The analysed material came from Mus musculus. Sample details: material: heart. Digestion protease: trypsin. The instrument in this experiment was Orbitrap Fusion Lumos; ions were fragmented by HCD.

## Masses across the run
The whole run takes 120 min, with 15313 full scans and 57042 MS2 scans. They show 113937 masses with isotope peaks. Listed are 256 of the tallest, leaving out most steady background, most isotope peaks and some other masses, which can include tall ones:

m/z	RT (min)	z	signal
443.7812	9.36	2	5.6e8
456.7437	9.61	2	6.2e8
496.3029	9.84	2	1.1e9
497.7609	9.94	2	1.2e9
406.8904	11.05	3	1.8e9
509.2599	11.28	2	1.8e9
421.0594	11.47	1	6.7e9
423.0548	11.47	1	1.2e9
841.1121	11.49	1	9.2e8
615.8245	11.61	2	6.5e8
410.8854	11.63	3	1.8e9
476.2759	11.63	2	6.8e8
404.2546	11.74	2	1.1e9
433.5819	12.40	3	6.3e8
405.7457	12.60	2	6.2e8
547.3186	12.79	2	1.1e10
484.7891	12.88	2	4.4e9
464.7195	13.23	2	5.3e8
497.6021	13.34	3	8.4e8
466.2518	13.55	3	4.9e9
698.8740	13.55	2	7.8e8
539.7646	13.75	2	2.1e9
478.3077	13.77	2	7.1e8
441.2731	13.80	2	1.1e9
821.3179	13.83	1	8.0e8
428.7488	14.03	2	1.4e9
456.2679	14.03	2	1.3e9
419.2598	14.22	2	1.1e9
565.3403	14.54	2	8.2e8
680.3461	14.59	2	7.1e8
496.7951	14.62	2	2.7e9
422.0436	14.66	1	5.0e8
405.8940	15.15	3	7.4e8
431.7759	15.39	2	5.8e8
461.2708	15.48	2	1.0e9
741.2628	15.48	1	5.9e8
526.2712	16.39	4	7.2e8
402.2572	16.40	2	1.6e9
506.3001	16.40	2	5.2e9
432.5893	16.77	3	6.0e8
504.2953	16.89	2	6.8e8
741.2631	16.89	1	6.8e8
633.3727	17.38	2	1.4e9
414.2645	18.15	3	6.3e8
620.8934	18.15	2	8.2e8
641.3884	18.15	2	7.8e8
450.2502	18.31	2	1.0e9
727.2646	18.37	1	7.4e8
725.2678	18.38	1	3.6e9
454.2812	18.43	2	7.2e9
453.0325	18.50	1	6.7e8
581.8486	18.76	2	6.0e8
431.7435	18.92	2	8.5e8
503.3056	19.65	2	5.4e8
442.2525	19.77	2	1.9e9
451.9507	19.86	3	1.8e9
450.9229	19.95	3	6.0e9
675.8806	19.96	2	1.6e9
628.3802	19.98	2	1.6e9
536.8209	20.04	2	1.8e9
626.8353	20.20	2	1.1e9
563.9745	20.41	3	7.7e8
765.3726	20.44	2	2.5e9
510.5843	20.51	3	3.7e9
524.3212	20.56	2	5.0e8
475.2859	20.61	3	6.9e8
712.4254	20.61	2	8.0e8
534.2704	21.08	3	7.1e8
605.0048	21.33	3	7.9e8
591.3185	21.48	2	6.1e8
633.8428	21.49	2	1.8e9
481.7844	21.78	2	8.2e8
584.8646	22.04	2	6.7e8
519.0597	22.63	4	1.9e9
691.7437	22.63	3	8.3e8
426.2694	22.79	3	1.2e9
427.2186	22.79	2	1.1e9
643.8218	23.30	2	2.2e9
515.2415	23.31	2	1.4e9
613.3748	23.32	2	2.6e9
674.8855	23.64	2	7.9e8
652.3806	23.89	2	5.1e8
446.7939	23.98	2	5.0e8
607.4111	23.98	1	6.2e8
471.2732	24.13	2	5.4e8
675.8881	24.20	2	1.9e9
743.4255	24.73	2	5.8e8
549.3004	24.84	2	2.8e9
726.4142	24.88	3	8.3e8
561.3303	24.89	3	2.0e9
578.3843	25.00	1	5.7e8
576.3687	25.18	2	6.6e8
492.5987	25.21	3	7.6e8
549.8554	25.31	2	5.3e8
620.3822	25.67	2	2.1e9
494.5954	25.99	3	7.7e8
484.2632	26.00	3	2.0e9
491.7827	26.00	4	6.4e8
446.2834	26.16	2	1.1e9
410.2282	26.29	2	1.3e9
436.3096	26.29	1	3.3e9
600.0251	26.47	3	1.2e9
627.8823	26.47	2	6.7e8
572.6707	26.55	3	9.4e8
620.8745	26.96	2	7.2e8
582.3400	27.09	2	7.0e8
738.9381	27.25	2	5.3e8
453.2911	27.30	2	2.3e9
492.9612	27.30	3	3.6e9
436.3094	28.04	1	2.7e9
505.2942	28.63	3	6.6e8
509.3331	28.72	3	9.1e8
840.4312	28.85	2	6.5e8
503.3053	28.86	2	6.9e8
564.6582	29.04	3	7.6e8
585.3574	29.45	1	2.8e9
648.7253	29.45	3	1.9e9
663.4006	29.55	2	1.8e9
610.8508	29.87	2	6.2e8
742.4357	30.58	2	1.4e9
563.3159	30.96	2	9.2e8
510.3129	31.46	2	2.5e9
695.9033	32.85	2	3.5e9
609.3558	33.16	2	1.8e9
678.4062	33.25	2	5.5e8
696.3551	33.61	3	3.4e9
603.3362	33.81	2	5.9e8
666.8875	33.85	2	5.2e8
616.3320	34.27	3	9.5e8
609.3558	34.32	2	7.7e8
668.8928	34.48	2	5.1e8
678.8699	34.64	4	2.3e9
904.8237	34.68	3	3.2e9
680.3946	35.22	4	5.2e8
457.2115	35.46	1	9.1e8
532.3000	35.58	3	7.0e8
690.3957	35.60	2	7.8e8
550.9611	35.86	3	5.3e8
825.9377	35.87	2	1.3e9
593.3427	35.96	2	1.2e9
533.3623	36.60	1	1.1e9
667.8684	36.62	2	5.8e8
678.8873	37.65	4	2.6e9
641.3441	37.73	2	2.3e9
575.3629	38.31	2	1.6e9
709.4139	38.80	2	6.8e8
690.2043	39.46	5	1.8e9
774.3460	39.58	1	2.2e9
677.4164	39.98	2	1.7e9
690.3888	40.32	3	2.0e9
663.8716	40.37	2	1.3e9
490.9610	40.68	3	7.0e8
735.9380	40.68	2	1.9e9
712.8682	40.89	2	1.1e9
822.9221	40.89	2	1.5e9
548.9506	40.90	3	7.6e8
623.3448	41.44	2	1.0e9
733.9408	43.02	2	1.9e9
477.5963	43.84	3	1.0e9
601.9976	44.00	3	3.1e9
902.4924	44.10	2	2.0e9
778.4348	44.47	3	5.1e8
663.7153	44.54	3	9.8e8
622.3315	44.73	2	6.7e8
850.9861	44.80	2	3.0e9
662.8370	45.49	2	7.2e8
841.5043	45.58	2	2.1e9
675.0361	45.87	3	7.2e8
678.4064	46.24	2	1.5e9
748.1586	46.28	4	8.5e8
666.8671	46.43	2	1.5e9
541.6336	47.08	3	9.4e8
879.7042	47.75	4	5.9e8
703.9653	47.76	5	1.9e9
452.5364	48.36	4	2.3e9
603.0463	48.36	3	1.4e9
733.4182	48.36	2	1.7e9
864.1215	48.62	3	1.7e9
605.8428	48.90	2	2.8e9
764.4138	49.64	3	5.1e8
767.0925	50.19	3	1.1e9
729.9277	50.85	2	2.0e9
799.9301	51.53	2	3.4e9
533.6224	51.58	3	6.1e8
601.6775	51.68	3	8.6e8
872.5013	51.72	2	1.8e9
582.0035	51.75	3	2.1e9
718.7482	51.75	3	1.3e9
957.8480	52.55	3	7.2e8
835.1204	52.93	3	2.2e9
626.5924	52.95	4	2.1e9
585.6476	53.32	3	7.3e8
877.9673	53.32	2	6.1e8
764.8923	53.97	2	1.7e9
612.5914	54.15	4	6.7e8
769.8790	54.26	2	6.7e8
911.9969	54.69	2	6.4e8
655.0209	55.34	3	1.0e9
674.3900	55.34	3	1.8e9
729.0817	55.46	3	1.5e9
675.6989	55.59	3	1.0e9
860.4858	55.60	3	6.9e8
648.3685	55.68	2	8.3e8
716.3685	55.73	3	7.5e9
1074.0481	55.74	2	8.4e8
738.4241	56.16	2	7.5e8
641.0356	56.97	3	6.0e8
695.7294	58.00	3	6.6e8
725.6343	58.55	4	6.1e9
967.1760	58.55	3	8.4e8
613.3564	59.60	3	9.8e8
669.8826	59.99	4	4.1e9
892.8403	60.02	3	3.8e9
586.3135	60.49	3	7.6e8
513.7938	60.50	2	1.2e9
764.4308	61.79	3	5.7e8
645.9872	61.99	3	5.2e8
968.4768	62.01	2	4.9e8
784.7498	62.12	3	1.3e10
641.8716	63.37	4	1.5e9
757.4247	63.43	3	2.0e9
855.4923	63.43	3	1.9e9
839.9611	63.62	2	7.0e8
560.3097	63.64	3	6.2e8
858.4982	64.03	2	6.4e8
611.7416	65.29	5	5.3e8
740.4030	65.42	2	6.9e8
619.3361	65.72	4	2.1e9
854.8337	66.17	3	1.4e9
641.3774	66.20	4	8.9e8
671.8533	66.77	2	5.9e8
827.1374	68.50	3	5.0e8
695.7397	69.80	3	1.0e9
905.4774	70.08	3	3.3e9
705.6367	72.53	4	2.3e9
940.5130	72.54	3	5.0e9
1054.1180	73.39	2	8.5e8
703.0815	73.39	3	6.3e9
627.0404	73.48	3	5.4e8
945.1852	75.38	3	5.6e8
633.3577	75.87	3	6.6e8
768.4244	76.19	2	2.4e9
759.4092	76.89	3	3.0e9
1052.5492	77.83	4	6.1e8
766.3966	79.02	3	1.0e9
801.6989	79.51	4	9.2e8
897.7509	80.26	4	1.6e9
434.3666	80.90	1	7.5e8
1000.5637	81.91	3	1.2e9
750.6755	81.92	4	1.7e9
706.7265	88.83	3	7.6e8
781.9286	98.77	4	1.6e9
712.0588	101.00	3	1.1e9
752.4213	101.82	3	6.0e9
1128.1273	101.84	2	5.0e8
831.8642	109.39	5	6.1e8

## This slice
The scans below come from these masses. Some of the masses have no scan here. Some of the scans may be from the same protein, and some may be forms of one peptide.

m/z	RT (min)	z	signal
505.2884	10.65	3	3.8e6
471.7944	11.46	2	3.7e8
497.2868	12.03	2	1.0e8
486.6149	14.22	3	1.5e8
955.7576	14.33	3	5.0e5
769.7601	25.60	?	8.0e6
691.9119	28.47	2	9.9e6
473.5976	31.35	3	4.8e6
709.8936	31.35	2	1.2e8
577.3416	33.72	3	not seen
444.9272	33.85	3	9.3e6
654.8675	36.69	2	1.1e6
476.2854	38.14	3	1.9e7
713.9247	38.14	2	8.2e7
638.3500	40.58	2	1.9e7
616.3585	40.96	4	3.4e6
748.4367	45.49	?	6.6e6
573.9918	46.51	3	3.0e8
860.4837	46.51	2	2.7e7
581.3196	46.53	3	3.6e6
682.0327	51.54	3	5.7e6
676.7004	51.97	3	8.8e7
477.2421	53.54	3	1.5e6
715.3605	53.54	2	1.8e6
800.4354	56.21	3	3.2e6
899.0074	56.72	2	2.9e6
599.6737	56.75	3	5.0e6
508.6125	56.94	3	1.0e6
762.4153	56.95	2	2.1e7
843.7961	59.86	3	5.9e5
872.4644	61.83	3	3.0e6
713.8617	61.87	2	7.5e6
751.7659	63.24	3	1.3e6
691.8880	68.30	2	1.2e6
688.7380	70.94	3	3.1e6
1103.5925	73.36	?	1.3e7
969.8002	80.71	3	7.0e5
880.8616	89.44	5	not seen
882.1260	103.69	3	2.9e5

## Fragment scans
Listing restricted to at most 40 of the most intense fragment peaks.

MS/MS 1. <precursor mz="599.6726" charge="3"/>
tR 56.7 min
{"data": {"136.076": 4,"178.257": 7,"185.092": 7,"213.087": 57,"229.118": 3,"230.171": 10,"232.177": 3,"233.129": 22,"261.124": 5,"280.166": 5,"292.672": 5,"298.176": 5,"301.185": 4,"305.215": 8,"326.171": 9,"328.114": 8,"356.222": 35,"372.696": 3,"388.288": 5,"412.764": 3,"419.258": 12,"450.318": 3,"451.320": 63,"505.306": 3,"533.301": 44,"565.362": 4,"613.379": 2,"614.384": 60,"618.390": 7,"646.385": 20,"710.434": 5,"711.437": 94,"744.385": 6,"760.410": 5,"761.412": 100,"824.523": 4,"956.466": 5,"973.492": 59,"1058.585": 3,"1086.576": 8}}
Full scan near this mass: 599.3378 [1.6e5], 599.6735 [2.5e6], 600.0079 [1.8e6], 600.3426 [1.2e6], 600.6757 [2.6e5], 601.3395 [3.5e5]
Ions assigned: {"y1": 451.32, "y2": 614.38, "y3": 711.44, "y3++": 356.22, "y4": 824.52, "y4++": 412.76, "b1": 419.26, "b2": 533.30, "b3": 646.39, "b4": 761.41, "b6": 973.49, "b7": 1086.58, "b4-NH3": 744.39, "b6-NH3": 956.47, "a2": 505.31, "a3": 618.39, "a7": 1058.59, "int(DP-CO)": 185.09, "int(DP)": 213.09, "int(LD)": 229.12, "int(PY-CO)": 233.13, "int(PY)": 261.12, "int(LDP)": 326.17, "int(DPD)": 328.11, "immonium Y": 136.08, "tag ion": 305.22}
Top hit: (tmtpro)-NNLDPDLPYK(tmtpro)
Probability: 99%
Other contenders: none in contention

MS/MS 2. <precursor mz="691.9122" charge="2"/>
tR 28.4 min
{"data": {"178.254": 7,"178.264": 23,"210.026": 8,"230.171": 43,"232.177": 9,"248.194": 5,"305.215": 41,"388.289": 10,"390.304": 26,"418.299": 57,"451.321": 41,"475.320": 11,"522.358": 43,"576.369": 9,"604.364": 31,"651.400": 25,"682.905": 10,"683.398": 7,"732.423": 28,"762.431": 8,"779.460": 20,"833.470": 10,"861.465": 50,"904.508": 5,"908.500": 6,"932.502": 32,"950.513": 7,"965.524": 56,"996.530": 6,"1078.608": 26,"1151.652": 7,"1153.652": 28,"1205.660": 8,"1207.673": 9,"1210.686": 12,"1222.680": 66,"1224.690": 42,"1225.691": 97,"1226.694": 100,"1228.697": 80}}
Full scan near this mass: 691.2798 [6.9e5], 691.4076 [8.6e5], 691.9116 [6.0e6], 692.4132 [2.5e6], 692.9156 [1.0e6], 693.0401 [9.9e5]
Ions assigned: {"y1": 451.32, "y2": 522.36, "y3": 651.40, "y4": 779.46, "y5": 908.50, "y6": 965.52, "b1": 418.30, "b2": 475.32, "b3": 604.36, "b4": 732.42, "b5": 861.47, "b6": 932.50, "y4-NH3": 762.43, "a1": 390.30, "a3": 576.37, "a5": 833.47, "a6": 904.51, "prec-H2O++": 682.91, "prec-NH3++": 683.40, "tag ion": 305.22}
Top hit: (tmtpro)-LGEQEAK(tmtpro)
Probability: 99%
Other contenders: none in contention

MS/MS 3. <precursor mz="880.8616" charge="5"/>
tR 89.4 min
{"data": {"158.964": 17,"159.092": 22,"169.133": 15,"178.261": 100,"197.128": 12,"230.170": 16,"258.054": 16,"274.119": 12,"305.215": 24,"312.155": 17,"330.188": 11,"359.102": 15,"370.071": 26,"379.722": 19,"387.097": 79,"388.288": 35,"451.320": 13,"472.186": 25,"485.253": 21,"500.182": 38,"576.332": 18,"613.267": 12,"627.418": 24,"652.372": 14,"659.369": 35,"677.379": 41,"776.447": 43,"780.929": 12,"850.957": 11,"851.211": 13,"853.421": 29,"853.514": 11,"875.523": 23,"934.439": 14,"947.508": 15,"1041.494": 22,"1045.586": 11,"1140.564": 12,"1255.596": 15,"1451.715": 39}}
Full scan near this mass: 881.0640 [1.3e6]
Ions assigned: {"y3": 485.25, "y7": 853.42, "y9": 1041.49, "y10": 1140.56, "y11": 1255.60, "y13": 1451.72, "b3": 576.33, "b4": 677.38, "b5": 776.45, "b6": 875.52, "b4-H2O": 659.37, "b8-H2O": 1045.59, "int(PVD)": 312.16, "int(PPK(tmtpro))": 627.42, "int(PEPPK(tmtpro))": 853.51, "immonium W": 159.09, "tag ion": 305.22}
Top hit: (tmtpro)-EAATVVSTPEPPK(tmtpro)PPPQEQWAVPVDVTSPVGDFYR with an M+1 precursor
Probability: 35%
Other contenders: (tmtpro)-EAATVVSTPEPPK(tmtpro)PPPQEQ(deam)WAVPVDVTSPVGDFYR (confidence 25%); (tmtpro)-EAATVVSTPEPPK(tmtpro)PPPQ(deam)EQWAVPVDVTSPVGDFYR (confidence 25%)
The extra dalton could be deamidation or an isotope peak.

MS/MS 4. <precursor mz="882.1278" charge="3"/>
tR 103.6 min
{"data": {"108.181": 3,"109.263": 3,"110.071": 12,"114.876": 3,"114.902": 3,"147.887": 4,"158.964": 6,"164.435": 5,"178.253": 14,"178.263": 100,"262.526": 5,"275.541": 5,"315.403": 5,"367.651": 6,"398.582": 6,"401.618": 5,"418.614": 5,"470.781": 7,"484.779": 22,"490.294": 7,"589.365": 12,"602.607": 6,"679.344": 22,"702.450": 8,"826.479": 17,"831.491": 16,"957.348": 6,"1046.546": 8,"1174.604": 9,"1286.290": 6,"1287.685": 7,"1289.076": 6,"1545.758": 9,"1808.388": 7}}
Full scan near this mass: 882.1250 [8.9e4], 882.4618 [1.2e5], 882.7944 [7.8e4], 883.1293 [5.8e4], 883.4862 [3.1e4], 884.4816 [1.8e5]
Ions assigned: {"y9": 1046.55, "y10": 1174.60, "y11": 1287.69, "y13": 1545.76, "b2": 490.29, "b3": 589.37, "b4": 702.45, "b5": 831.49, "b6++": 484.78, "b9++": 679.34, "immonium H": 110.07}
Top hit: (tmtpro)-NAVLEHMEELQEQVATLTER
Probability: 90%
Other contenders: none in contention

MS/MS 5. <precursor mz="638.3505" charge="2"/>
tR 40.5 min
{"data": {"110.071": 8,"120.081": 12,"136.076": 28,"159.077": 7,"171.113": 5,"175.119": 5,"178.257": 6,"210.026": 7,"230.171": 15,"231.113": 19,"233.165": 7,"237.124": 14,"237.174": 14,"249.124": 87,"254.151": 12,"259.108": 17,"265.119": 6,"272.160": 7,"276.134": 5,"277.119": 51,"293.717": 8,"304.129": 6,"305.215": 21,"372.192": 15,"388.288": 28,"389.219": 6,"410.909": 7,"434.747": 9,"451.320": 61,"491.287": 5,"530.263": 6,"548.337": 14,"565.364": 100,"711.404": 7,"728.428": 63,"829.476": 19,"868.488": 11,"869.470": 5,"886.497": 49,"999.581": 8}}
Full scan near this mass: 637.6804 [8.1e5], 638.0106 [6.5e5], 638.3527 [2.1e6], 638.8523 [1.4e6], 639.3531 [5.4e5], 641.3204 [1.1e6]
Ions assigned: {"y1": 451.32, "y2": 565.36, "y3": 728.43, "y4": 829.48, "y5": 886.50, "y6": 999.58, "b2": 277.12, "y2-NH3": 548.34, "y3-NH3": 711.40, "y5-H2O": 868.49, "y5-NH3": 869.47, "y5-H2O++": 434.75, "y6-H2O++": 491.29, "b2-H2O": 259.11, "b3-H2O": 372.19, "b5-H2O": 530.26, "a2": 249.12, "int(GT)": 159.08, "int(LG)": 171.11, "int(TY-CO)": 237.12, "int(LGT-H2O)": 254.15, "int(TY)": 265.12, "int(LGT)": 272.16, "immonium F": 120.08, "immonium Y": 136.08, "tag ion": 305.22}
Top hit: EFLGTYNK(tmtpro)
Probability: 99%
Other contenders: none in contention

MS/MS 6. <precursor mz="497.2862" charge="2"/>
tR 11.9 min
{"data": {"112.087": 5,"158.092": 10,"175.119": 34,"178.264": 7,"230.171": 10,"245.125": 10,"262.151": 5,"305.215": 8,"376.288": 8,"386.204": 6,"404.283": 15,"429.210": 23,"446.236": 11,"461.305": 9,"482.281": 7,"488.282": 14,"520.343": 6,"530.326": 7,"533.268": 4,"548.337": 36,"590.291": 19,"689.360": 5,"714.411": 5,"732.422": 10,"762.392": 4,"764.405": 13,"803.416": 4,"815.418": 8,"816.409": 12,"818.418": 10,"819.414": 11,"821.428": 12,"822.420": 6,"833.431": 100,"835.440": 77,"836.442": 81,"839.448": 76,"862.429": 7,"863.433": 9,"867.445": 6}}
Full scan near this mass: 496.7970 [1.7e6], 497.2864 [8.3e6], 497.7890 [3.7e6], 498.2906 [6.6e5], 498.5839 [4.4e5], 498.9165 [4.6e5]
Ions assigned: {"y1": 175.12, "y2": 262.15, "y4": 446.24, "y5": 533.27, "y6": 590.29, "b1": 404.28, "b2": 461.31, "b3": 548.34, "b5": 732.42, "y1-NH3": 158.09, "y2-NH3": 245.13, "y4-NH3": 429.21, "b3-H2O": 530.33, "b5-H2O": 714.41, "a1": 376.29, "a3": 520.34, "prec-H2O++": 488.28, "immonium R-NH3": 112.09, "tag ion": 305.22}
Top hit: (tmtpro)-VGSPSSR
Probability: 98%
Other contenders: none in contention

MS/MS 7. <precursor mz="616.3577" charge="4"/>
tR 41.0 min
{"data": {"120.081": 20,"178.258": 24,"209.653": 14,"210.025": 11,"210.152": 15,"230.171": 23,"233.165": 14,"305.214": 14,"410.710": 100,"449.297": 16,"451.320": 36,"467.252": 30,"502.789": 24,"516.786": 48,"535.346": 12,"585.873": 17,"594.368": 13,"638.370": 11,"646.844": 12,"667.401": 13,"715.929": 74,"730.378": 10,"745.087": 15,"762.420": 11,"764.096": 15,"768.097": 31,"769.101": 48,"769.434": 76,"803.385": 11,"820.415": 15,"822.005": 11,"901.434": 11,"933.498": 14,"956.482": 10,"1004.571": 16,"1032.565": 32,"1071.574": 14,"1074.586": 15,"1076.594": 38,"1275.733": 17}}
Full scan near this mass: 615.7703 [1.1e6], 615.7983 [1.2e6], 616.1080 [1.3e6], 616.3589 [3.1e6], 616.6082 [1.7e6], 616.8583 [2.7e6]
Ions assigned: {"y1": 451.32, "y4++": 535.35, "y5++": 585.87, "y6++": 667.40, "y7++": 715.93, "y9++": 822.01, "b4": 820.42, "b4++": 410.71, "b5": 933.50, "b5++": 467.25, "b6": 1032.57, "b6++": 516.79, "b8++": 646.84, "b4-NH3": 803.39, "a6": 1004.57, "tag ion": 305.21}
Top hit: (tmtpro)-ERDDLVPYTGEK(tmtpro)K(tmtpro)
Probability: 99%
Other contenders: none in contention

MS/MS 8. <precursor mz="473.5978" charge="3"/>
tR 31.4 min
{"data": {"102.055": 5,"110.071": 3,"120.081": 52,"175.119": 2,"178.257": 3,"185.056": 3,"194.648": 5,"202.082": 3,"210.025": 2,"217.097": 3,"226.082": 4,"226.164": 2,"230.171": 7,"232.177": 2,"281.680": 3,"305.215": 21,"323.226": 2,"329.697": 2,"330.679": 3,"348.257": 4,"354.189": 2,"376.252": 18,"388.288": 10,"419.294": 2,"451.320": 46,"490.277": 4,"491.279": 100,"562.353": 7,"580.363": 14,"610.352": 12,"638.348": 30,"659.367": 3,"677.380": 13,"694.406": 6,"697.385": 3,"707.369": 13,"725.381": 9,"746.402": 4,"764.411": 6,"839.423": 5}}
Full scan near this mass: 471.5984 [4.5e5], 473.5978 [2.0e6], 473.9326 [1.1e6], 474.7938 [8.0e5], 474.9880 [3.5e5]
Ions assigned: {"y1": 451.32, "y1++": 226.16, "y2": 580.36, "y3": 694.41, "b1": 376.25, "b2": 491.28, "b3": 638.35, "b4": 725.38, "b5": 839.42, "y2-H2O": 562.35, "y2-H2O++": 281.68, "y3-NH3": 677.38, "y4-NH3": 764.41, "b4-H2O": 707.37, "a1": 348.26, "a3": 610.35, "a4": 697.39, "int(SN)": 202.08, "immonium E": 102.06, "immonium F": 120.08, "tag ion": 305.22}
Top hit: (tmtpro)-ADFSNEK(tmtpro)
Probability: 99%
Other contenders: none in contention

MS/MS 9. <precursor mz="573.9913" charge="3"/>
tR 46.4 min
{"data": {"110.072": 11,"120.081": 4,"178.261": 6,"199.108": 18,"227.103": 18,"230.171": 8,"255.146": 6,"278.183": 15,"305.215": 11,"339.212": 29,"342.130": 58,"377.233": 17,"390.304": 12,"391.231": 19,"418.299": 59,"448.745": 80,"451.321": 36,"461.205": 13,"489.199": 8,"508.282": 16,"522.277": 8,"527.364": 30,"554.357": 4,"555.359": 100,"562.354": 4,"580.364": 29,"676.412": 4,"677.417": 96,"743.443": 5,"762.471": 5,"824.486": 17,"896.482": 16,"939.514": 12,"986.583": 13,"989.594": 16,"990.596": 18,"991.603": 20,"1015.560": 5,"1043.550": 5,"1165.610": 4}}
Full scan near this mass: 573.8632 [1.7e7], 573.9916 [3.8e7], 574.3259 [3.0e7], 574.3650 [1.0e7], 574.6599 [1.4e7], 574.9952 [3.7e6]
Ions assigned: {"y1": 451.32, "y2": 580.36, "y3": 677.42, "y3++": 339.21, "y4": 824.49, "y5": 939.51, "y7": 1165.61, "b1": 418.30, "b2": 555.36, "b2++": 278.18, "b4++": 391.23, "b5": 896.48, "b5++": 448.75, "b6": 1043.55, "b6++": 522.28, "y2-H2O": 562.35, "a1": 390.30, "a2": 527.36, "a6": 1015.56, "int(PE-CO)": 199.11, "int(PE)": 227.10, "int(PED)": 342.13, "int(PEDF)": 489.20, "immonium H": 110.07, "immonium F": 120.08, "tag ion": 305.22}
Top hit: (tmtpro)-LHPEDFPEK(tmtpro)
Probability: 99%
Other contenders: none in contention

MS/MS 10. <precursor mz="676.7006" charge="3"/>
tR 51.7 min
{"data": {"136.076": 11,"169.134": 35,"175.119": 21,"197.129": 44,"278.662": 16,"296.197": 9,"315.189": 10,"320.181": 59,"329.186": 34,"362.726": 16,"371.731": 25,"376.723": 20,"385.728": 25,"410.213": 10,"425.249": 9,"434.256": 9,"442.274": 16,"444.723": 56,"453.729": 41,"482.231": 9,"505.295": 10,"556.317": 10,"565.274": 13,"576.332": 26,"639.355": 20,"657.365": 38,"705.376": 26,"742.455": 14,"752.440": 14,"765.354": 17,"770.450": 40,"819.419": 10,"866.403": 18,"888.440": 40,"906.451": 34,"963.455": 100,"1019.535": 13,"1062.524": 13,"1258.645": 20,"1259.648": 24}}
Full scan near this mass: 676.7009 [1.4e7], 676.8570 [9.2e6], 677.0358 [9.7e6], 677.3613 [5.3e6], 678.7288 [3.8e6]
Ions assigned: {"y1": 175.12, "y4": 565.27, "y6": 765.35, "y7": 866.40, "y8": 963.46, "y8++": 482.23, "y9": 1062.52, "y11": 1258.65, "b1": 442.27, "b3": 556.32, "b3++": 278.66, "b4": 657.37, "b4++": 329.19, "b5": 770.45, "b5++": 385.73, "b6++": 434.26, "b4-H2O": 639.36, "b4-H2O++": 320.18, "b5-H2O": 752.44, "b5-H2O++": 376.72, "b6-H2O++": 425.25, "a5": 742.46, "int(PV-CO)": 169.13, "int(PV)": 197.13, "int(PVV)": 296.20, "y11 isotope": 1259.65}
Top hit: (tmtpro)-HGGTIPVVPTAEFQDR
Probability: 99%
Other contenders: none in contention

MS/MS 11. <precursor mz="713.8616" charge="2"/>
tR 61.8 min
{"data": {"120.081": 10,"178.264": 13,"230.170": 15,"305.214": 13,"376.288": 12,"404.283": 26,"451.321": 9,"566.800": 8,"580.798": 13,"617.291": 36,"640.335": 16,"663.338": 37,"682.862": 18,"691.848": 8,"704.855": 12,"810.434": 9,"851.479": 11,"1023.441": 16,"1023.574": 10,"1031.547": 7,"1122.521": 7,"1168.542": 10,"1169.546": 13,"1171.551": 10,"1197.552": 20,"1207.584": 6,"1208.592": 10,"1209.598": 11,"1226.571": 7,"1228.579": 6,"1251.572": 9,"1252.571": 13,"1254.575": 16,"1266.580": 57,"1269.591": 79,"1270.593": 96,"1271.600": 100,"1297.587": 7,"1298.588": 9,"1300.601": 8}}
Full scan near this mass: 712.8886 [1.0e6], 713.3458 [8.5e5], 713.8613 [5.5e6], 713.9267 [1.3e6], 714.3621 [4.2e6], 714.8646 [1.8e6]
Ions assigned: -
Top hit: not identified

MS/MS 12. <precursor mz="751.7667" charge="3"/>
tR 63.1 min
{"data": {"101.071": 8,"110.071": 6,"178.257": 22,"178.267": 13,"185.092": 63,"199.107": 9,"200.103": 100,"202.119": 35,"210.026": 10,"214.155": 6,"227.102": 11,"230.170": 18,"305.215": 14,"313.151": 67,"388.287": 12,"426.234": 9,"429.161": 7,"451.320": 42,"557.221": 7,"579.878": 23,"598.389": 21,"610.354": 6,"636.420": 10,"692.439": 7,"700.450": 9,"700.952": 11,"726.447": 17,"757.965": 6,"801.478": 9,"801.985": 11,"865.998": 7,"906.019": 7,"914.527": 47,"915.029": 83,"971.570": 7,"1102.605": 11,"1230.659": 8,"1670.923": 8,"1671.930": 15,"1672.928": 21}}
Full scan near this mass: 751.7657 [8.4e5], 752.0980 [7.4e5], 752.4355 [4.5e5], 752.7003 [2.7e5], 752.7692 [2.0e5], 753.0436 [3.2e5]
Ions assigned: {"y1": 451.32, "y2": 598.39, "y3": 726.45, "y4++": 579.88, "y5++": 636.42, "y6++": 700.45, "y7++": 757.97, "y8++": 801.48, "y9++": 866.00, "y10++": 914.53, "b2": 185.09, "b3": 313.15, "b4": 426.23, "y10-NH3++": 906.02, "int(PE-CO)": 199.11, "int(AQ)": 200.10, "int(PE)": 227.10, "int(PESD)": 429.16, "int(PESDQ)": 557.22, "immonium Q": 101.07, "tag ion": 305.22, "y6++ isotope": 700.95, "y8++ isotope": 801.99, "y10++ isotope": 915.03}
Top hit: (ac)-AAQIPESDQIK(tmtpro)QFK(tmtpro)
Probability: 99%
Other contenders: none in contention

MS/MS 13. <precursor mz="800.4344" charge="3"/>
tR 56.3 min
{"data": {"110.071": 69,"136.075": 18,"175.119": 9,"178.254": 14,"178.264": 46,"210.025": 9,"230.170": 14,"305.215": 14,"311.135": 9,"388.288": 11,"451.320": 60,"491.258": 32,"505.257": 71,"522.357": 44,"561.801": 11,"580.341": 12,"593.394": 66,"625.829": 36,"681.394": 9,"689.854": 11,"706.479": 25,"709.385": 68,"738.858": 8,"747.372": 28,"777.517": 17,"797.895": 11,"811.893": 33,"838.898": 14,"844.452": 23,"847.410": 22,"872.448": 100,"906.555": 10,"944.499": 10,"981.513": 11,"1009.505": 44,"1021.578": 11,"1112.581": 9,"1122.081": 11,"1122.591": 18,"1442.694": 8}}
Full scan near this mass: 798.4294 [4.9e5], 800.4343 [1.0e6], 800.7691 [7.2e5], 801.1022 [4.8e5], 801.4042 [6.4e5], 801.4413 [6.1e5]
Ions assigned: {"y1": 451.32, "y2": 522.36, "y3": 593.39, "y4": 706.48, "y5": 777.52, "y6": 906.56, "y7": 1021.58, "b2": 580.34, "b3": 709.39, "b4": 872.45, "b5": 1009.51, "b5++": 505.26, "b6": 1122.59, "b6++": 561.80, "b7++": 625.83, "b8++": 689.85, "b9++": 747.37, "b10++": 811.89, "b11++": 847.41, "b9-NH3++": 738.86, "b11-NH3++": 838.90, "a3": 681.39, "a4": 844.45, "a5": 981.51, "immonium H": 110.07, "immonium Y": 136.08, "tag ion": 305.22}
Top hit: (tmtpro)-FQEYHIQQN(deam)EALAAK(tmtpro)
Probability: 98%
Other contenders: none in contention

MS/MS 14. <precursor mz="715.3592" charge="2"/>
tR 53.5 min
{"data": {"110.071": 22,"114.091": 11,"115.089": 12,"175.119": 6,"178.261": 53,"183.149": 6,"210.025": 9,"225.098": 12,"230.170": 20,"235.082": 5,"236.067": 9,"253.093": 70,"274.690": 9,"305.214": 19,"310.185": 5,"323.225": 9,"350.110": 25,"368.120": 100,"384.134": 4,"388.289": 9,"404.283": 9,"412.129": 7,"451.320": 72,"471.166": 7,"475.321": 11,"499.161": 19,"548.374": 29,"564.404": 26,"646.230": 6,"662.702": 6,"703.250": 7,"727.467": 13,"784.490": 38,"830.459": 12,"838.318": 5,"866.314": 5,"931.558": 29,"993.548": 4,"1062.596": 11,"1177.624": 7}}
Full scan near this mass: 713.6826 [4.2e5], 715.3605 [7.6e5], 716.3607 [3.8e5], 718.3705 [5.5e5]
Ions assigned: {"y1": 451.32, "y2": 564.40, "y3": 727.47, "y4": 784.49, "y5": 931.56, "y6": 1062.60, "y7": 1177.62, "b2": 253.09, "b3": 368.12, "b4": 499.16, "b5": 646.23, "b6": 703.25, "b7": 866.31, "b2-H2O": 235.08, "b3-H2O": 350.11, "a2": 225.10, "a4": 471.17, "a7": 838.32, "int(HDM)": 384.13, "immonium H": 110.07, "tag ion": 305.21}
Top hit: DHDMFGYIK(tmtpro)
Probability: 99%
Other contenders: none in contention

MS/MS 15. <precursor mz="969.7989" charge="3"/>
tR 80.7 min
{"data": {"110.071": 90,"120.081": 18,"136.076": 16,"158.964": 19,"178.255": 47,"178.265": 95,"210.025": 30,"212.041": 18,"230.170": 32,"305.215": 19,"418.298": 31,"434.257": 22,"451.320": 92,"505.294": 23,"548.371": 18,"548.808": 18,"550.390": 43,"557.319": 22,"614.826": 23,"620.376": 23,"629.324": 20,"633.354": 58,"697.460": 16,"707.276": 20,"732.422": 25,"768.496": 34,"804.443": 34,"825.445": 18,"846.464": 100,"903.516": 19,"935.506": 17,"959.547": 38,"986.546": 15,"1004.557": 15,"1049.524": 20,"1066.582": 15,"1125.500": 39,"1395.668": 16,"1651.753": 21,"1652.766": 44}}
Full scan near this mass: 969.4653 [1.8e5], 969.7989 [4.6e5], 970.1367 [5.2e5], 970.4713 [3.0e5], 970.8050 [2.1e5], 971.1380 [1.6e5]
Ions assigned: {"y6": 707.28, "y10": 1125.50, "y15": 1651.75, "b1": 434.26, "b2": 505.29, "b3": 633.35, "b4": 732.42, "b5": 846.46, "b6": 959.55, "b7++": 548.81, "immonium H": 110.07, "immonium F": 120.08, "tag ion": 305.22}
Top hit: (tmtpro)-EAQVNIHC(cam)PC(cam)GLVTAFVEC(cam)EGGR
Probability: 90%
Other contenders: none in contention

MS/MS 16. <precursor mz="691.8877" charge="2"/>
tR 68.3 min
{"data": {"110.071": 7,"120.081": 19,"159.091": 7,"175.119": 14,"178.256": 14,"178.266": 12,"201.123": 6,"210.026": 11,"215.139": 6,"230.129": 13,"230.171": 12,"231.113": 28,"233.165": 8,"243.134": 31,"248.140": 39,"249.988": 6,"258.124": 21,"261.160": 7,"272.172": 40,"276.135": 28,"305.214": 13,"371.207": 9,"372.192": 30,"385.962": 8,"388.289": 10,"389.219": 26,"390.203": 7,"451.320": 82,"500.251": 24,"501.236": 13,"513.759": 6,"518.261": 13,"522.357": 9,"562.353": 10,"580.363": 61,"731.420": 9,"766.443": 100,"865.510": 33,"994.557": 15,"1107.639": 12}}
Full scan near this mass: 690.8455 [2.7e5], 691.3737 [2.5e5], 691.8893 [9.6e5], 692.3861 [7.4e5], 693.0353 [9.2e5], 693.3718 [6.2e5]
Ions assigned: {"y1": 451.32, "y2": 580.36, "y3": 766.44, "y4": 865.51, "y5": 994.56, "y6": 1107.64, "b2": 276.14, "b3": 389.22, "b4": 518.26, "y2-H2O": 562.35, "b2-H2O": 258.12, "b3-H2O": 371.21, "b3-NH3": 372.19, "b4-H2O": 500.25, "b4-NH3": 501.24, "a2": 248.14, "int(LE-CO)": 215.14, "int(FL-CO)": 233.17, "int(LE)": 243.13, "int(FL)": 261.16, "int(FLE)": 390.20, "immonium F": 120.08, "immonium W": 159.09, "tag ion": 305.21}
Top hit: QFLEVWEK(tmtpro)
Probability: 99%
Other contenders: none in contention

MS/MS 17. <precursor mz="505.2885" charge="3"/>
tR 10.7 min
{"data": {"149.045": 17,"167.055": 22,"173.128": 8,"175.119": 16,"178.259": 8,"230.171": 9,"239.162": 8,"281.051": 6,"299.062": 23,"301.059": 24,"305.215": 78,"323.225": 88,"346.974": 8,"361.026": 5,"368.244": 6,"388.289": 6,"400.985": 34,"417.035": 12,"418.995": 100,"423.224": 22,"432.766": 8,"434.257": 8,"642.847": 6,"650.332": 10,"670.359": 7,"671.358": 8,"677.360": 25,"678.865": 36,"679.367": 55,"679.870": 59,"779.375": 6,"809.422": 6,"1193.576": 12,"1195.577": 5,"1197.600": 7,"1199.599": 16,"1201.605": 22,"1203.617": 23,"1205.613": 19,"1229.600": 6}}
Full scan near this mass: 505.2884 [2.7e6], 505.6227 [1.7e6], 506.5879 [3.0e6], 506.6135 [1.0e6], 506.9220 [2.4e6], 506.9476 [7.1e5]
Ions assigned: {"y1": 175.12, "y3++": 368.24, "y4++": 432.77, "b1": 434.26, "b3": 650.33, "b4": 779.38, "tag ion": 305.22}
Top hit: (tmtpro)-ESEEQK(tmtpro)R
Probability: 90%
Other contenders: none in contention

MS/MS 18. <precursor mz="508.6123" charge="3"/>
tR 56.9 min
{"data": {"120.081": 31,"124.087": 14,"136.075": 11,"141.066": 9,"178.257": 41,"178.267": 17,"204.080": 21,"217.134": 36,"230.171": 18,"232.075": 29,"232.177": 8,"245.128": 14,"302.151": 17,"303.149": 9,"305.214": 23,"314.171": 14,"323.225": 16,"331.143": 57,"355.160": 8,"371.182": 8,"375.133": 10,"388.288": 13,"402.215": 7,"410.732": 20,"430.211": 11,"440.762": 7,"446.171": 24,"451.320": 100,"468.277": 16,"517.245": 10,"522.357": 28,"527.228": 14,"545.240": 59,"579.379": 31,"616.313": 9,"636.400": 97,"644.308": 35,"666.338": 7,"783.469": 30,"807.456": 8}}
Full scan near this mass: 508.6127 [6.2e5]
Ions assigned: {"y1": 451.32, "y2": 522.36, "y3": 579.38, "y4": 636.40, "y5": 783.47, "y6++": 440.76, "b2": 232.08, "b3": 331.14, "b4": 430.21, "b5": 545.24, "b6": 644.31, "b5-H2O": 527.23, "a2": 204.08, "a3": 303.15, "a4": 402.22, "a5": 517.25, "a6": 616.31, "int(PF-CO)": 217.13, "int(PF)": 245.13, "int(PFG)": 302.15, "int(VVD)": 314.17, "immonium F": 120.08, "tag ion": 305.21}
Top hit: C(cam)AVVDVPFGGAK(tmtpro)
Probability: 99%
Other contenders: none in contention

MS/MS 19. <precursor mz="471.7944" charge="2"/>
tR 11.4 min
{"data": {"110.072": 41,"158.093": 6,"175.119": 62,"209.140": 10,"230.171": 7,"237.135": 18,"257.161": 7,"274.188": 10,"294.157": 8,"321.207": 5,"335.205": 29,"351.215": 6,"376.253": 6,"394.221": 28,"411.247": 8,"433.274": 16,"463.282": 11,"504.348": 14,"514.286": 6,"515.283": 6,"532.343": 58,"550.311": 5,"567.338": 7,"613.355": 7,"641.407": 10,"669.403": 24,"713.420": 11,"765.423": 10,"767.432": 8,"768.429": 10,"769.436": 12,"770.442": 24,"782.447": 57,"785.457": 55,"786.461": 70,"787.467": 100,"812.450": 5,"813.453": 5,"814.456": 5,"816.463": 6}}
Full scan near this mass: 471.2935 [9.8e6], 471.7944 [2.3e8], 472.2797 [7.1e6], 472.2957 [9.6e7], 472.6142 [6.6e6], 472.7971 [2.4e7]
Ions assigned: -
Top hit: unidentified

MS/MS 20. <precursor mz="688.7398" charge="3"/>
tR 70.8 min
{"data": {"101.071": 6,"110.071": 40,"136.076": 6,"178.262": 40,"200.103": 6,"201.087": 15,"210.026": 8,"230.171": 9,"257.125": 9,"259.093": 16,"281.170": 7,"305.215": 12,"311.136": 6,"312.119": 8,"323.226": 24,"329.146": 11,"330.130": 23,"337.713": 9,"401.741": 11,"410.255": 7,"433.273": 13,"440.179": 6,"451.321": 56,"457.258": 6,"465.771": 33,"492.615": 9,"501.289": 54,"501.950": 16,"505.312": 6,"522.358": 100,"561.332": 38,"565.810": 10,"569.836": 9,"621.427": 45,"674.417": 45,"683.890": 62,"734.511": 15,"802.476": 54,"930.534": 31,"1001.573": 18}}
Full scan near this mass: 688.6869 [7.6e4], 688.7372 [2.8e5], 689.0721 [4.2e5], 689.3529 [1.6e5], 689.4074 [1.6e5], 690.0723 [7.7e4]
Ions assigned: {"y1": 451.32, "y2": 522.36, "y3": 621.43, "y4": 734.51, "b1": 433.27, "b2": 561.33, "b3": 674.42, "b4": 802.48, "b5": 930.53, "b6": 1001.57, "int(QA)": 200.10, "int(AE)": 201.09, "int(QQ)": 257.13, "int(EE)": 259.09, "int(QAE-H2O)": 311.14, "int(AEE-H2O)": 312.12, "int(QAE)": 329.15, "int(AEE)": 330.13, "immonium Q": 101.07, "tag ion": 305.22}
Top hit: (tmtpro)-QQLQQAEEALVAK(tmtpro)
Probability: 99%
Other contenders: none in contention

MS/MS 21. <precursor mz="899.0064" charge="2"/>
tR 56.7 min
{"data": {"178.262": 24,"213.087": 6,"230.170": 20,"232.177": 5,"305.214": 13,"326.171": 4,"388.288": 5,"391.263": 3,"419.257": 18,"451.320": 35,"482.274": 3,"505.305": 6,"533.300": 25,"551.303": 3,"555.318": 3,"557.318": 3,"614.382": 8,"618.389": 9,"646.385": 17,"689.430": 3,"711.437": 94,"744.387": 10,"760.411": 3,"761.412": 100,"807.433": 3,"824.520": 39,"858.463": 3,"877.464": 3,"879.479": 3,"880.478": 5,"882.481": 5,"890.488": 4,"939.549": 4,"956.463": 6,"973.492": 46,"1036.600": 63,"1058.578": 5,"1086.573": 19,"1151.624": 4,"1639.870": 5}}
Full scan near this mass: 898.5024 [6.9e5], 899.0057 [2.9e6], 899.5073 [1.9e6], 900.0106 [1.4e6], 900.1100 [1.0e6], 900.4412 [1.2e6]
Same neutral mass as scan 1, at another charge and at about the same time. Recurring here: scan 1's b3, b4, b6, b7, y1, y2, y3 and y4.
Ions assigned: {"y1": 451.32, "y2": 614.38, "y3": 711.44, "y4": 824.52, "y5": 939.55, "y6": 1036.60, "y7": 1151.62, "b1": 419.26, "b2": 533.30, "b3": 646.39, "b4": 761.41, "b5": 858.46, "b6": 973.49, "b7": 1086.57, "b4-NH3": 744.39, "b6-NH3": 956.46, "a1": 391.26, "a2": 505.31, "a3": 618.39, "a7": 1058.58, "prec-NH3++": 890.49, "int(DP)": 213.09, "int(LDP)": 326.17, "tag ion": 305.21}
Top hit: (tmtpro)-NNLDPDLPYK(tmtpro)
Probability: 99%
Other contenders: none in contention

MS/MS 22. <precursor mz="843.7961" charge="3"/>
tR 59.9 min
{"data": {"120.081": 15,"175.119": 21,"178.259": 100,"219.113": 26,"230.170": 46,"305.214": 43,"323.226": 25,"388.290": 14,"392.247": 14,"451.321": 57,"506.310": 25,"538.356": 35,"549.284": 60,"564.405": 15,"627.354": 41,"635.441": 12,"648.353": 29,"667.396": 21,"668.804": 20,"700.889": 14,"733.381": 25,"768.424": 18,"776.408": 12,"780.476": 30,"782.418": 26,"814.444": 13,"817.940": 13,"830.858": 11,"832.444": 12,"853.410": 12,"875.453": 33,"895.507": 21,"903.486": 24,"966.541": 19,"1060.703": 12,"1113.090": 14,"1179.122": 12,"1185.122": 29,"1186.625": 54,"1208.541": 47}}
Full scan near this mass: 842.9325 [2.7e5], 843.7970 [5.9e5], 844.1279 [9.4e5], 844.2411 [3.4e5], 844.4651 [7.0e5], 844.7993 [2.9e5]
Ions assigned: {"y1": 451.32, "y2": 538.36, "y3": 667.40, "y4": 780.48, "y5": 895.51, "y6": 966.54, "b1": 392.25, "b6++": 627.35, "b7++": 700.89, "b8++": 782.42, "b9++": 817.94, "b10++": 875.45, "immonium F": 120.08, "tag ion": 305.21}
Top hit: (tmtpro)-SQEGK(tmtpro)DFYADLESK(tmtpro)
Probability: 99%
Other contenders: none in contention

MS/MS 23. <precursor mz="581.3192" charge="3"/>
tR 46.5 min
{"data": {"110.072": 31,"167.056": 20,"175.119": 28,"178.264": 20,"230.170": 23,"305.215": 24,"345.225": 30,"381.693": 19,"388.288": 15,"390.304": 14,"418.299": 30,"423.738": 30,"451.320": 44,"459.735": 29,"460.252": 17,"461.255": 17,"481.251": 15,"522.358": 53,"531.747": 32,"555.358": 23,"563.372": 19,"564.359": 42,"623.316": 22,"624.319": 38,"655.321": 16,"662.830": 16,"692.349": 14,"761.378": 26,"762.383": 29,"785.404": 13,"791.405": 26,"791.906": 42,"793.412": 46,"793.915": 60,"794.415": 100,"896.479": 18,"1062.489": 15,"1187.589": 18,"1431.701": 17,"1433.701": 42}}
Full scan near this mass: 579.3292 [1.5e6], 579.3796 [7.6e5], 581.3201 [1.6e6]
Relative to scan 9, the neutral mass is about 21.98 Da heavier. Recurring here: that scan's b1, b2, b5 and y1. Shifted by that mass: that scan's y7 to 1187.59.
Ions assigned: {"y1": 451.32, "y4++": 423.74, "y5++": 481.25, "y7": 1187.59, "y8++": 662.83, "b1": 418.30, "b2": 555.36, "b5": 896.48, "a1": 390.30, "immonium H": 110.07, "tag ion": 305.22}
Top hit: (tmtpro)-LHPEDFPEK(tmtpro) and a sodium ion in place of a proton (+21.982 Da), position not fixed by the fragments
Probability: 90%
Other contenders: none in contention

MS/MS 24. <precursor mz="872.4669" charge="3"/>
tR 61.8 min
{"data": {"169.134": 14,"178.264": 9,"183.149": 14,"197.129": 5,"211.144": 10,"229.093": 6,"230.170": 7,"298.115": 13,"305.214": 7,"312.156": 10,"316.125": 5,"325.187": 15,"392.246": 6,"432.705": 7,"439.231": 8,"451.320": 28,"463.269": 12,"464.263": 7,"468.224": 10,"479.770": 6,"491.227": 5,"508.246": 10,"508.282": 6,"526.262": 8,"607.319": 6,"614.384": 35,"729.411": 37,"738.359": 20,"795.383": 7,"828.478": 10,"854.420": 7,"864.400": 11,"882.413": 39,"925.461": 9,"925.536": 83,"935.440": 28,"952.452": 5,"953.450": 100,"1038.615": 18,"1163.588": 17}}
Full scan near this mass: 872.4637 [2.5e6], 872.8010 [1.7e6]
Ions assigned: {"y1": 451.32, "y2": 614.38, "y3": 729.41, "y4": 828.48, "y5": 925.54, "y5++": 463.27, "y6": 1038.62, "b1": 392.25, "b5": 738.36, "b6": 795.38, "b7": 882.41, "b8": 953.45, "b10": 1163.59, "b7-H2O": 864.40, "b8-H2O": 935.44, "a7": 854.42, "a8": 925.46, "int(PV-CO)": 169.13, "int(PI-CO)": 183.15, "int(PV)": 197.13, "int(PI)": 211.14, "int(NN)": 229.09, "int(NNS-H2O)": 298.12, "int(PVD)": 312.16, "int(NNS)": 316.13, "int(PIN)": 325.19, "int(PINN)": 439.23, "int(PINNS)": 526.26, "tag ion": 305.21}
Top hit: (tmtpro)-SSGSDGSAPINNSVIPVDYK(tmtpro)
Probability: 99%
Other contenders: none in contention

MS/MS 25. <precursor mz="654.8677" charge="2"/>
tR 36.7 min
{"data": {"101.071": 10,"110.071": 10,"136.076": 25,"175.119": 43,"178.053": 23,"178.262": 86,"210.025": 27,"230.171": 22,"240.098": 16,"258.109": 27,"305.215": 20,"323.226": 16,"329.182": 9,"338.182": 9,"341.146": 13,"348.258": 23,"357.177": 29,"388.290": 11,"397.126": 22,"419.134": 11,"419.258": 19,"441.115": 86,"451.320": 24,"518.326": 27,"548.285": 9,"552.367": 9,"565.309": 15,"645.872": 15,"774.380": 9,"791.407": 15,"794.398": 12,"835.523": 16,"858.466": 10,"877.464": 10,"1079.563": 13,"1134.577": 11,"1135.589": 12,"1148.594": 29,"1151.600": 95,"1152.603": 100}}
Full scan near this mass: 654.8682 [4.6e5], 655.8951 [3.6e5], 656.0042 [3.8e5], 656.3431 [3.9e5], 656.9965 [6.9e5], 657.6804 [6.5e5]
Ions assigned: {"y1": 175.12, "y2": 338.18, "y4": 565.31, "y6": 791.41, "b1": 419.26, "b2": 518.33, "b5": 858.47, "y4-NH3": 548.29, "y6-NH3": 774.38, "immonium Y": 136.08, "tag ion": 305.22}
Top hit: (tmtpro)-NVPENLYR
Probability: 99%
Other contenders: none in contention

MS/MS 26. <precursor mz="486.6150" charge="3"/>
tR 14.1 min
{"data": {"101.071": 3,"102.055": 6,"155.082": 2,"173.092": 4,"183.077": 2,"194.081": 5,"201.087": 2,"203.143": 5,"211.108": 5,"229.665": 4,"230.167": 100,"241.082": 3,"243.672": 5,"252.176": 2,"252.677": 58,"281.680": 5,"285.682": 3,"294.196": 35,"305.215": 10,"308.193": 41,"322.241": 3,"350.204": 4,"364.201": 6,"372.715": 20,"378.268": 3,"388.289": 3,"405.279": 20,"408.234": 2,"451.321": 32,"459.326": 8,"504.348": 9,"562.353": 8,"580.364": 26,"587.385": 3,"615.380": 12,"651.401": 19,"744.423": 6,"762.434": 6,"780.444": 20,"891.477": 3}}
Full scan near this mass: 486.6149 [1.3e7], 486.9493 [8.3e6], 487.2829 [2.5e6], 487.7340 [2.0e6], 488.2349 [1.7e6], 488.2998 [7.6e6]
Ions assigned: -
Top hit: unassigned

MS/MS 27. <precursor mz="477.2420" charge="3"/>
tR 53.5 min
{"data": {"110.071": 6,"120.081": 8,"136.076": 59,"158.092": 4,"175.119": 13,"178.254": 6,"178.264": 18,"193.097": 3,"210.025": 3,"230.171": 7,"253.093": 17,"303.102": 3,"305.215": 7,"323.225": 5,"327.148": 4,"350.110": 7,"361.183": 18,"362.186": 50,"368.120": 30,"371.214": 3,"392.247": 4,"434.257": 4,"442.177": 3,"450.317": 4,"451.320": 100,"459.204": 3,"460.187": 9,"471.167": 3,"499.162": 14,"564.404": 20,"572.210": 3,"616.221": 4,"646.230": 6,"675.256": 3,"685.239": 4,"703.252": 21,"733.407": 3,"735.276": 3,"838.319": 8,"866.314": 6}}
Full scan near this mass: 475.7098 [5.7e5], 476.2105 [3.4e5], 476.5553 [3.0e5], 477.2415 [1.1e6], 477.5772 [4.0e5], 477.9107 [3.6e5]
Same neutral mass as scan 14, in a different charge state and at about the same time. Shared peaks include scan 14's b2, b3, b4, b5, b6, b7, y1 and y2.
Ions assigned: {"y1": 451.32, "y2": 564.40, "b2": 253.09, "b3": 368.12, "b4": 499.16, "b5": 646.23, "b6": 703.25, "b7": 866.31, "b3-H2O": 350.11, "b6-H2O": 685.24, "a4": 471.17, "a6": 675.26, "a7": 838.32, "immonium H": 110.07, "immonium F": 120.08, "immonium Y": 136.08, "tag ion": 305.22}
Top hit: DHDMFGYIK(tmtpro)
Probability: 99%
Other contenders: none in contention

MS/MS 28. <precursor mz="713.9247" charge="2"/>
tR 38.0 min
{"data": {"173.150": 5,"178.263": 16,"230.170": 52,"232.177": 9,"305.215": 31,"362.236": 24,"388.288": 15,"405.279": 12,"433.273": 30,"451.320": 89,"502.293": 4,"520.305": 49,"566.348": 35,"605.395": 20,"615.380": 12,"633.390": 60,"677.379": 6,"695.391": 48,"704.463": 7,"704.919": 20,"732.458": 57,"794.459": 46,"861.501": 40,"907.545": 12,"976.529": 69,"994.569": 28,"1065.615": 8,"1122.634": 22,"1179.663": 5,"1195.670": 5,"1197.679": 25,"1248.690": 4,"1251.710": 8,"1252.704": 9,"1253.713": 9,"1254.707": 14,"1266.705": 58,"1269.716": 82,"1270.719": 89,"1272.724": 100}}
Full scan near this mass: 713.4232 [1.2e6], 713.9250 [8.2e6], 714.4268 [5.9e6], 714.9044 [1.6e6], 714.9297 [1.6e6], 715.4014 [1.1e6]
Ions assigned: {"y1": 451.32, "y2": 566.35, "y3": 695.39, "y4": 794.46, "y5": 907.55, "y6": 994.57, "y7": 1065.62, "b1": 362.24, "b2": 433.27, "b3": 520.31, "b4": 633.39, "b5": 732.46, "b6": 861.50, "b7": 976.53, "y3-H2O": 677.38, "b3-H2O": 502.29, "b4-H2O": 615.38, "a2": 405.28, "a4": 605.40, "a5": 704.46, "prec-H2O++": 704.92, "tag ion": 305.22}
Top hit: (tmtpro)-GASIVEDK(tmtpro)
Probability: 99%
Other contenders: none in contention

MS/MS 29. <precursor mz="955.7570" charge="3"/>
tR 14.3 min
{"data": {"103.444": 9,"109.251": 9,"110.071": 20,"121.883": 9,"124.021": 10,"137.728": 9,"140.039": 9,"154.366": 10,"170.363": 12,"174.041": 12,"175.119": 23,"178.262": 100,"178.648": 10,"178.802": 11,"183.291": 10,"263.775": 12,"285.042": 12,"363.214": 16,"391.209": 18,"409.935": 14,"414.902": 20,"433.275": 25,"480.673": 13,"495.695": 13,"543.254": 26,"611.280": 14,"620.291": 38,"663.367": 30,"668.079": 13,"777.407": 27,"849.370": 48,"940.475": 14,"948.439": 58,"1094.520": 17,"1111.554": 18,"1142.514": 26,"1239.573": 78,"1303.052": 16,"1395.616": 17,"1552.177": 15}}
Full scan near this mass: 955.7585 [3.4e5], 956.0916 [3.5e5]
Ions assigned: {"y1": 175.12, "y7": 849.37, "y8": 948.44, "y9++": 543.25, "y10": 1142.51, "y11": 1239.57, "y11++": 620.29, "b1": 433.28, "b3": 663.37, "b4": 777.41, "b7": 1094.52, "b10": 1395.62, "y11-H2O++": 611.28, "int(PGHV)": 391.21, "immonium H": 110.07}
Top hit: (tmtpro)-QTENSTEDADC(cam)APGHVEQNTSDR
Probability: 99%
Other contenders: none in contention

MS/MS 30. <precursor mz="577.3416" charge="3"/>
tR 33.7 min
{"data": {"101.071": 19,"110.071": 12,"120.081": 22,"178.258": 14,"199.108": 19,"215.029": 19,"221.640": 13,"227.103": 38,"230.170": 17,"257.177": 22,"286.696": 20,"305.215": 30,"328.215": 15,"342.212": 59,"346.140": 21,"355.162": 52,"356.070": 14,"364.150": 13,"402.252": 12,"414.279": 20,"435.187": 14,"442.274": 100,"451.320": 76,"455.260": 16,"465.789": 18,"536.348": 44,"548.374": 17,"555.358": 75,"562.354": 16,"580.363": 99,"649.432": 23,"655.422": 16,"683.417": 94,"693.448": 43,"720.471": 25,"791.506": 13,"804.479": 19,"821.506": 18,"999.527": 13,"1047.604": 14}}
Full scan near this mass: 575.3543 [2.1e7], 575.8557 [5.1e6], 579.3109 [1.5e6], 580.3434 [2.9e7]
Ions assigned: {"y1": 451.32, "y2": 580.36, "y3": 693.45, "y4": 821.51, "y6": 1047.60, "b1": 442.27, "b1++": 221.64, "b2": 555.36, "b3": 683.42, "b3++": 342.21, "b5++": 455.26, "y2-H2O": 562.35, "y4-NH3": 804.48, "y4-H2O++": 402.25, "a1": 414.28, "a3": 655.42, "int(PE-CO)": 199.11, "int(PE)": 227.10, "int(QPE)": 355.16, "immonium Q": 101.07, "immonium H": 110.07, "tag ion": 305.22}
Top hit: (tmtpro)-HLQPEQIEK(tmtpro)
Probability: 99%
Other contenders: none in contention

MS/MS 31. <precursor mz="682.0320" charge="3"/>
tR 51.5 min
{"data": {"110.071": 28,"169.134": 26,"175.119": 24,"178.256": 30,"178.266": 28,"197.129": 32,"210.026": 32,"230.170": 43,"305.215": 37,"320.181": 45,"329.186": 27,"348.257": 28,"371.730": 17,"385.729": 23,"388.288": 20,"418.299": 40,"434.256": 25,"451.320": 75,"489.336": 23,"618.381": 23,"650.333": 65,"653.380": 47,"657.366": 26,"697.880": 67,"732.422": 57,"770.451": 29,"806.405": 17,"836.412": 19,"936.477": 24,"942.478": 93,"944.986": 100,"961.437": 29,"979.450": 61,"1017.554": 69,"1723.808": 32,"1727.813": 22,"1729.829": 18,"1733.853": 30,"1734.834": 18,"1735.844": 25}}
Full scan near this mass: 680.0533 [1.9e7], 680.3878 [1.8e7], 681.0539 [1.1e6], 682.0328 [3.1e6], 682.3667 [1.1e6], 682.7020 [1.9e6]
Ions assigned: {"y1": 175.12, "y8": 979.45, "b4": 657.37, "b4++": 329.19, "b5": 770.45, "b5++": 385.73, "b6++": 434.26, "y8-H2O": 961.44, "b4-H2O++": 320.18, "immonium H": 110.07, "tag ion": 305.22}
Top hit: (tmtpro)-HGGTIPVVP(ox)TAEFQDR
Probability: 30%
Other contenders: (tmtpro)-ETDWVRQEMNK(tmtpro) (confidence 15%)
The evidence is split between these peptides.

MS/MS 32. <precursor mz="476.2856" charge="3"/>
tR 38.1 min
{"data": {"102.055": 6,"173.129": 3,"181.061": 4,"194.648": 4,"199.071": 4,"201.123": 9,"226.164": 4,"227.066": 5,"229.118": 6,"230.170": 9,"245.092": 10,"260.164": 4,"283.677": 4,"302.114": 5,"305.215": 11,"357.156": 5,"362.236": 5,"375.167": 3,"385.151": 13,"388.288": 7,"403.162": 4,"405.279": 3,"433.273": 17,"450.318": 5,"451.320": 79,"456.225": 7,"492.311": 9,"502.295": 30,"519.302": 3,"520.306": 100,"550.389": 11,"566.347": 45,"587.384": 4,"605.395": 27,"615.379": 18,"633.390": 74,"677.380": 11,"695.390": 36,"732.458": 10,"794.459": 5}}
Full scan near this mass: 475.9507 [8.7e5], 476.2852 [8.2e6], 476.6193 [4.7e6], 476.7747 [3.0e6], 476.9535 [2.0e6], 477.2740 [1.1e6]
The same neutral mass as scan 28, at another charge and at about the same time. The peaks in common include scan 28's b2, b3, b4, b5, y1, y2, y3 and y4.
Ions assigned: {"y1": 451.32, "y1++": 226.16, "y2": 566.35, "y2++": 283.68, "y3": 695.39, "y4": 794.46, "b1": 362.24, "b2": 433.27, "b3": 520.31, "b4": 633.39, "b5": 732.46, "y3-H2O": 677.38, "b3-H2O": 502.30, "b4-H2O": 615.38, "a2": 405.28, "a3": 492.31, "a4": 605.40, "int(SI-CO)": 173.13, "int(SI)": 201.12, "int(VE)": 229.12, "immonium E": 102.06, "tag ion": 305.22}
Top hit: (tmtpro)-GASIVEDK(tmtpro)
Probability: 99%
Other contenders: none in contention

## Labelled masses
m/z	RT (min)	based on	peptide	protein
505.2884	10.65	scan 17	(tmtpro)-ESEEQK(tmtpro)R	Glud1
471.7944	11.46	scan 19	unlabelled	-
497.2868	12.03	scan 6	(tmtpro)-VGSPSSR	Acyp2
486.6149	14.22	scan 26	unlabelled	-
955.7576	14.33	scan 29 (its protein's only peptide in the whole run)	(tmtpro)-QTENSTEDADC(cam)APGHVEQNTSDR	Pja2 (rests on one peptide)
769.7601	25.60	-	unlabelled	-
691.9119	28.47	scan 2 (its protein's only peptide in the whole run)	(tmtpro)-LGEQEAK(tmtpro)	Kpna1 (rests on one peptide)
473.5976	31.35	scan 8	(tmtpro)-ADFSNEK(tmtpro)	Acyp2
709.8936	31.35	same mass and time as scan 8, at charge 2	(tmtpro)-ADFSNEK(tmtpro)	Acyp2
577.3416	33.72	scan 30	(tmtpro)-HLQPEQIEK(tmtpro)	Pde1c
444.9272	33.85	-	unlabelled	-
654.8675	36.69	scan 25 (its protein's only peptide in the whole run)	(tmtpro)-NVPENLYR	Ms4a4d (rests on one peptide)
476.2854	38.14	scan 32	(tmtpro)-GASIVEDK(tmtpro)	Glud1
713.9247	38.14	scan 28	(tmtpro)-GASIVEDK(tmtpro)	Glud1
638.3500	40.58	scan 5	EFLGTYNK(tmtpro)	Timm9
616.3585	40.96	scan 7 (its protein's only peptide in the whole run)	(tmtpro)-ERDDLVPYTGEK(tmtpro)K(tmtpro)	Tmod4 (rests on one peptide)
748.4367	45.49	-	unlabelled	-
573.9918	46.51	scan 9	(tmtpro)-LHPEDFPEK(tmtpro)	Ndufc2
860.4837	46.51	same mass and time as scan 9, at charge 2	(tmtpro)-LHPEDFPEK(tmtpro)	Ndufc2
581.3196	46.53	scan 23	(tmtpro)-LHPEDFPEK(tmtpro) plus a sodium ion in place of a proton (+21.982 Da), site not determined	Ndufc2
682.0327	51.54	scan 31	(tmtpro)-HGGTIPVVP(ox)TAEFQDR (only a guess)	Glud1, if the peptide is right
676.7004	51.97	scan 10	(tmtpro)-HGGTIPVVPTAEFQDR	Glud1
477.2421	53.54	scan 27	DHDMFGYIK(tmtpro)	Ndufc2
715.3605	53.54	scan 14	DHDMFGYIK(tmtpro)	Ndufc2
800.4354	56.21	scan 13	(tmtpro)-FQEYHIQQN(deam)EALAAK(tmtpro)	Timm9
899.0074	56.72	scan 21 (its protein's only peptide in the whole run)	(tmtpro)-NNLDPDLPYK(tmtpro)	Dhrs7 (rests on one peptide)
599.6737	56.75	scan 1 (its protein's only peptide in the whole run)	(tmtpro)-NNLDPDLPYK(tmtpro)	Dhrs7 (rests on one peptide)
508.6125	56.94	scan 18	C(cam)AVVDVPFGGAK(tmtpro)	Glud1
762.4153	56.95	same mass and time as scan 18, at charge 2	C(cam)AVVDVPFGGAK(tmtpro)	Glud1
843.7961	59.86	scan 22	(tmtpro)-SQEGK(tmtpro)DFYADLESK(tmtpro)	Ptpn23
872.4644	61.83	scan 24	(tmtpro)-SSGSDGSAPINNSVIPVDYK(tmtpro)	Pde1c
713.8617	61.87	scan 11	unlabelled	-
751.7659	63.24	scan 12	(ac)-AAQIPESDQIK(tmtpro)QFK(tmtpro)	Timm9
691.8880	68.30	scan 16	QFLEVWEK(tmtpro)	Apeh
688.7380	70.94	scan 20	(tmtpro)-QQLQQAEEALVAK(tmtpro)	Ikbkg
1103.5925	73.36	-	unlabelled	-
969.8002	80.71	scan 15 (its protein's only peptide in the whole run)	(tmtpro)-EAQVNIHC(cam)PC(cam)GLVTAFVEC(cam)EGGR	L3hypdh (rests on one peptide)
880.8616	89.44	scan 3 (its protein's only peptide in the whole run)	(tmtpro)-EAATVVSTPEPPK(tmtpro)PPPQEQWAVPVDVTSPVGDFYR with an M+1 precursor (uncertain)	Skic2 (rests on one peptide)
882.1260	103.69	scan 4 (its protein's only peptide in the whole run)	(tmtpro)-NAVLEHMEELQEQVATLTER	Fmnl1 (rests on one peptide)

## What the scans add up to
- Scans 5, 12 and 13: 3 peptides of Mitochondrial import inner membrane translocase subunit Tim9 (Timm9, Q9WV98). These scans cover residues 2-23 and 67-81 of its 89 residues.
- Scans 6 and 8: 2 peptides of Acylphosphatase-2 (Acyp2, P56375). These scans cover residues 76-82 and 86-92 of its 106 residues.
- Scans 9, 14, 23 and 27: 2 peptides of NADH dehydrogenase [ubiquinone] 1 subunit C2 (Ndufc2, Q9CQ54). These scans cover residues 87-104 of its 120 residues.
- Scans 10, 17, 18, 28 and 32: 4 peptides of Glutamate dehydrogenase 1, mitochondrial (Glud1, P26443). These scans cover residues 77-84, 93-99, 172-183 and 481-496 of its 558 residues. Scan 31 may belong here too.
- Scans 24 and 30: 2 peptides of Dual specificity calcium/calmodulin-dependent 3',5'-cyclic nucleotide phosphodiesterase 1C (Pde1c, Q64338). These scans cover residues 18-26 and 485-504 of its 706 residues.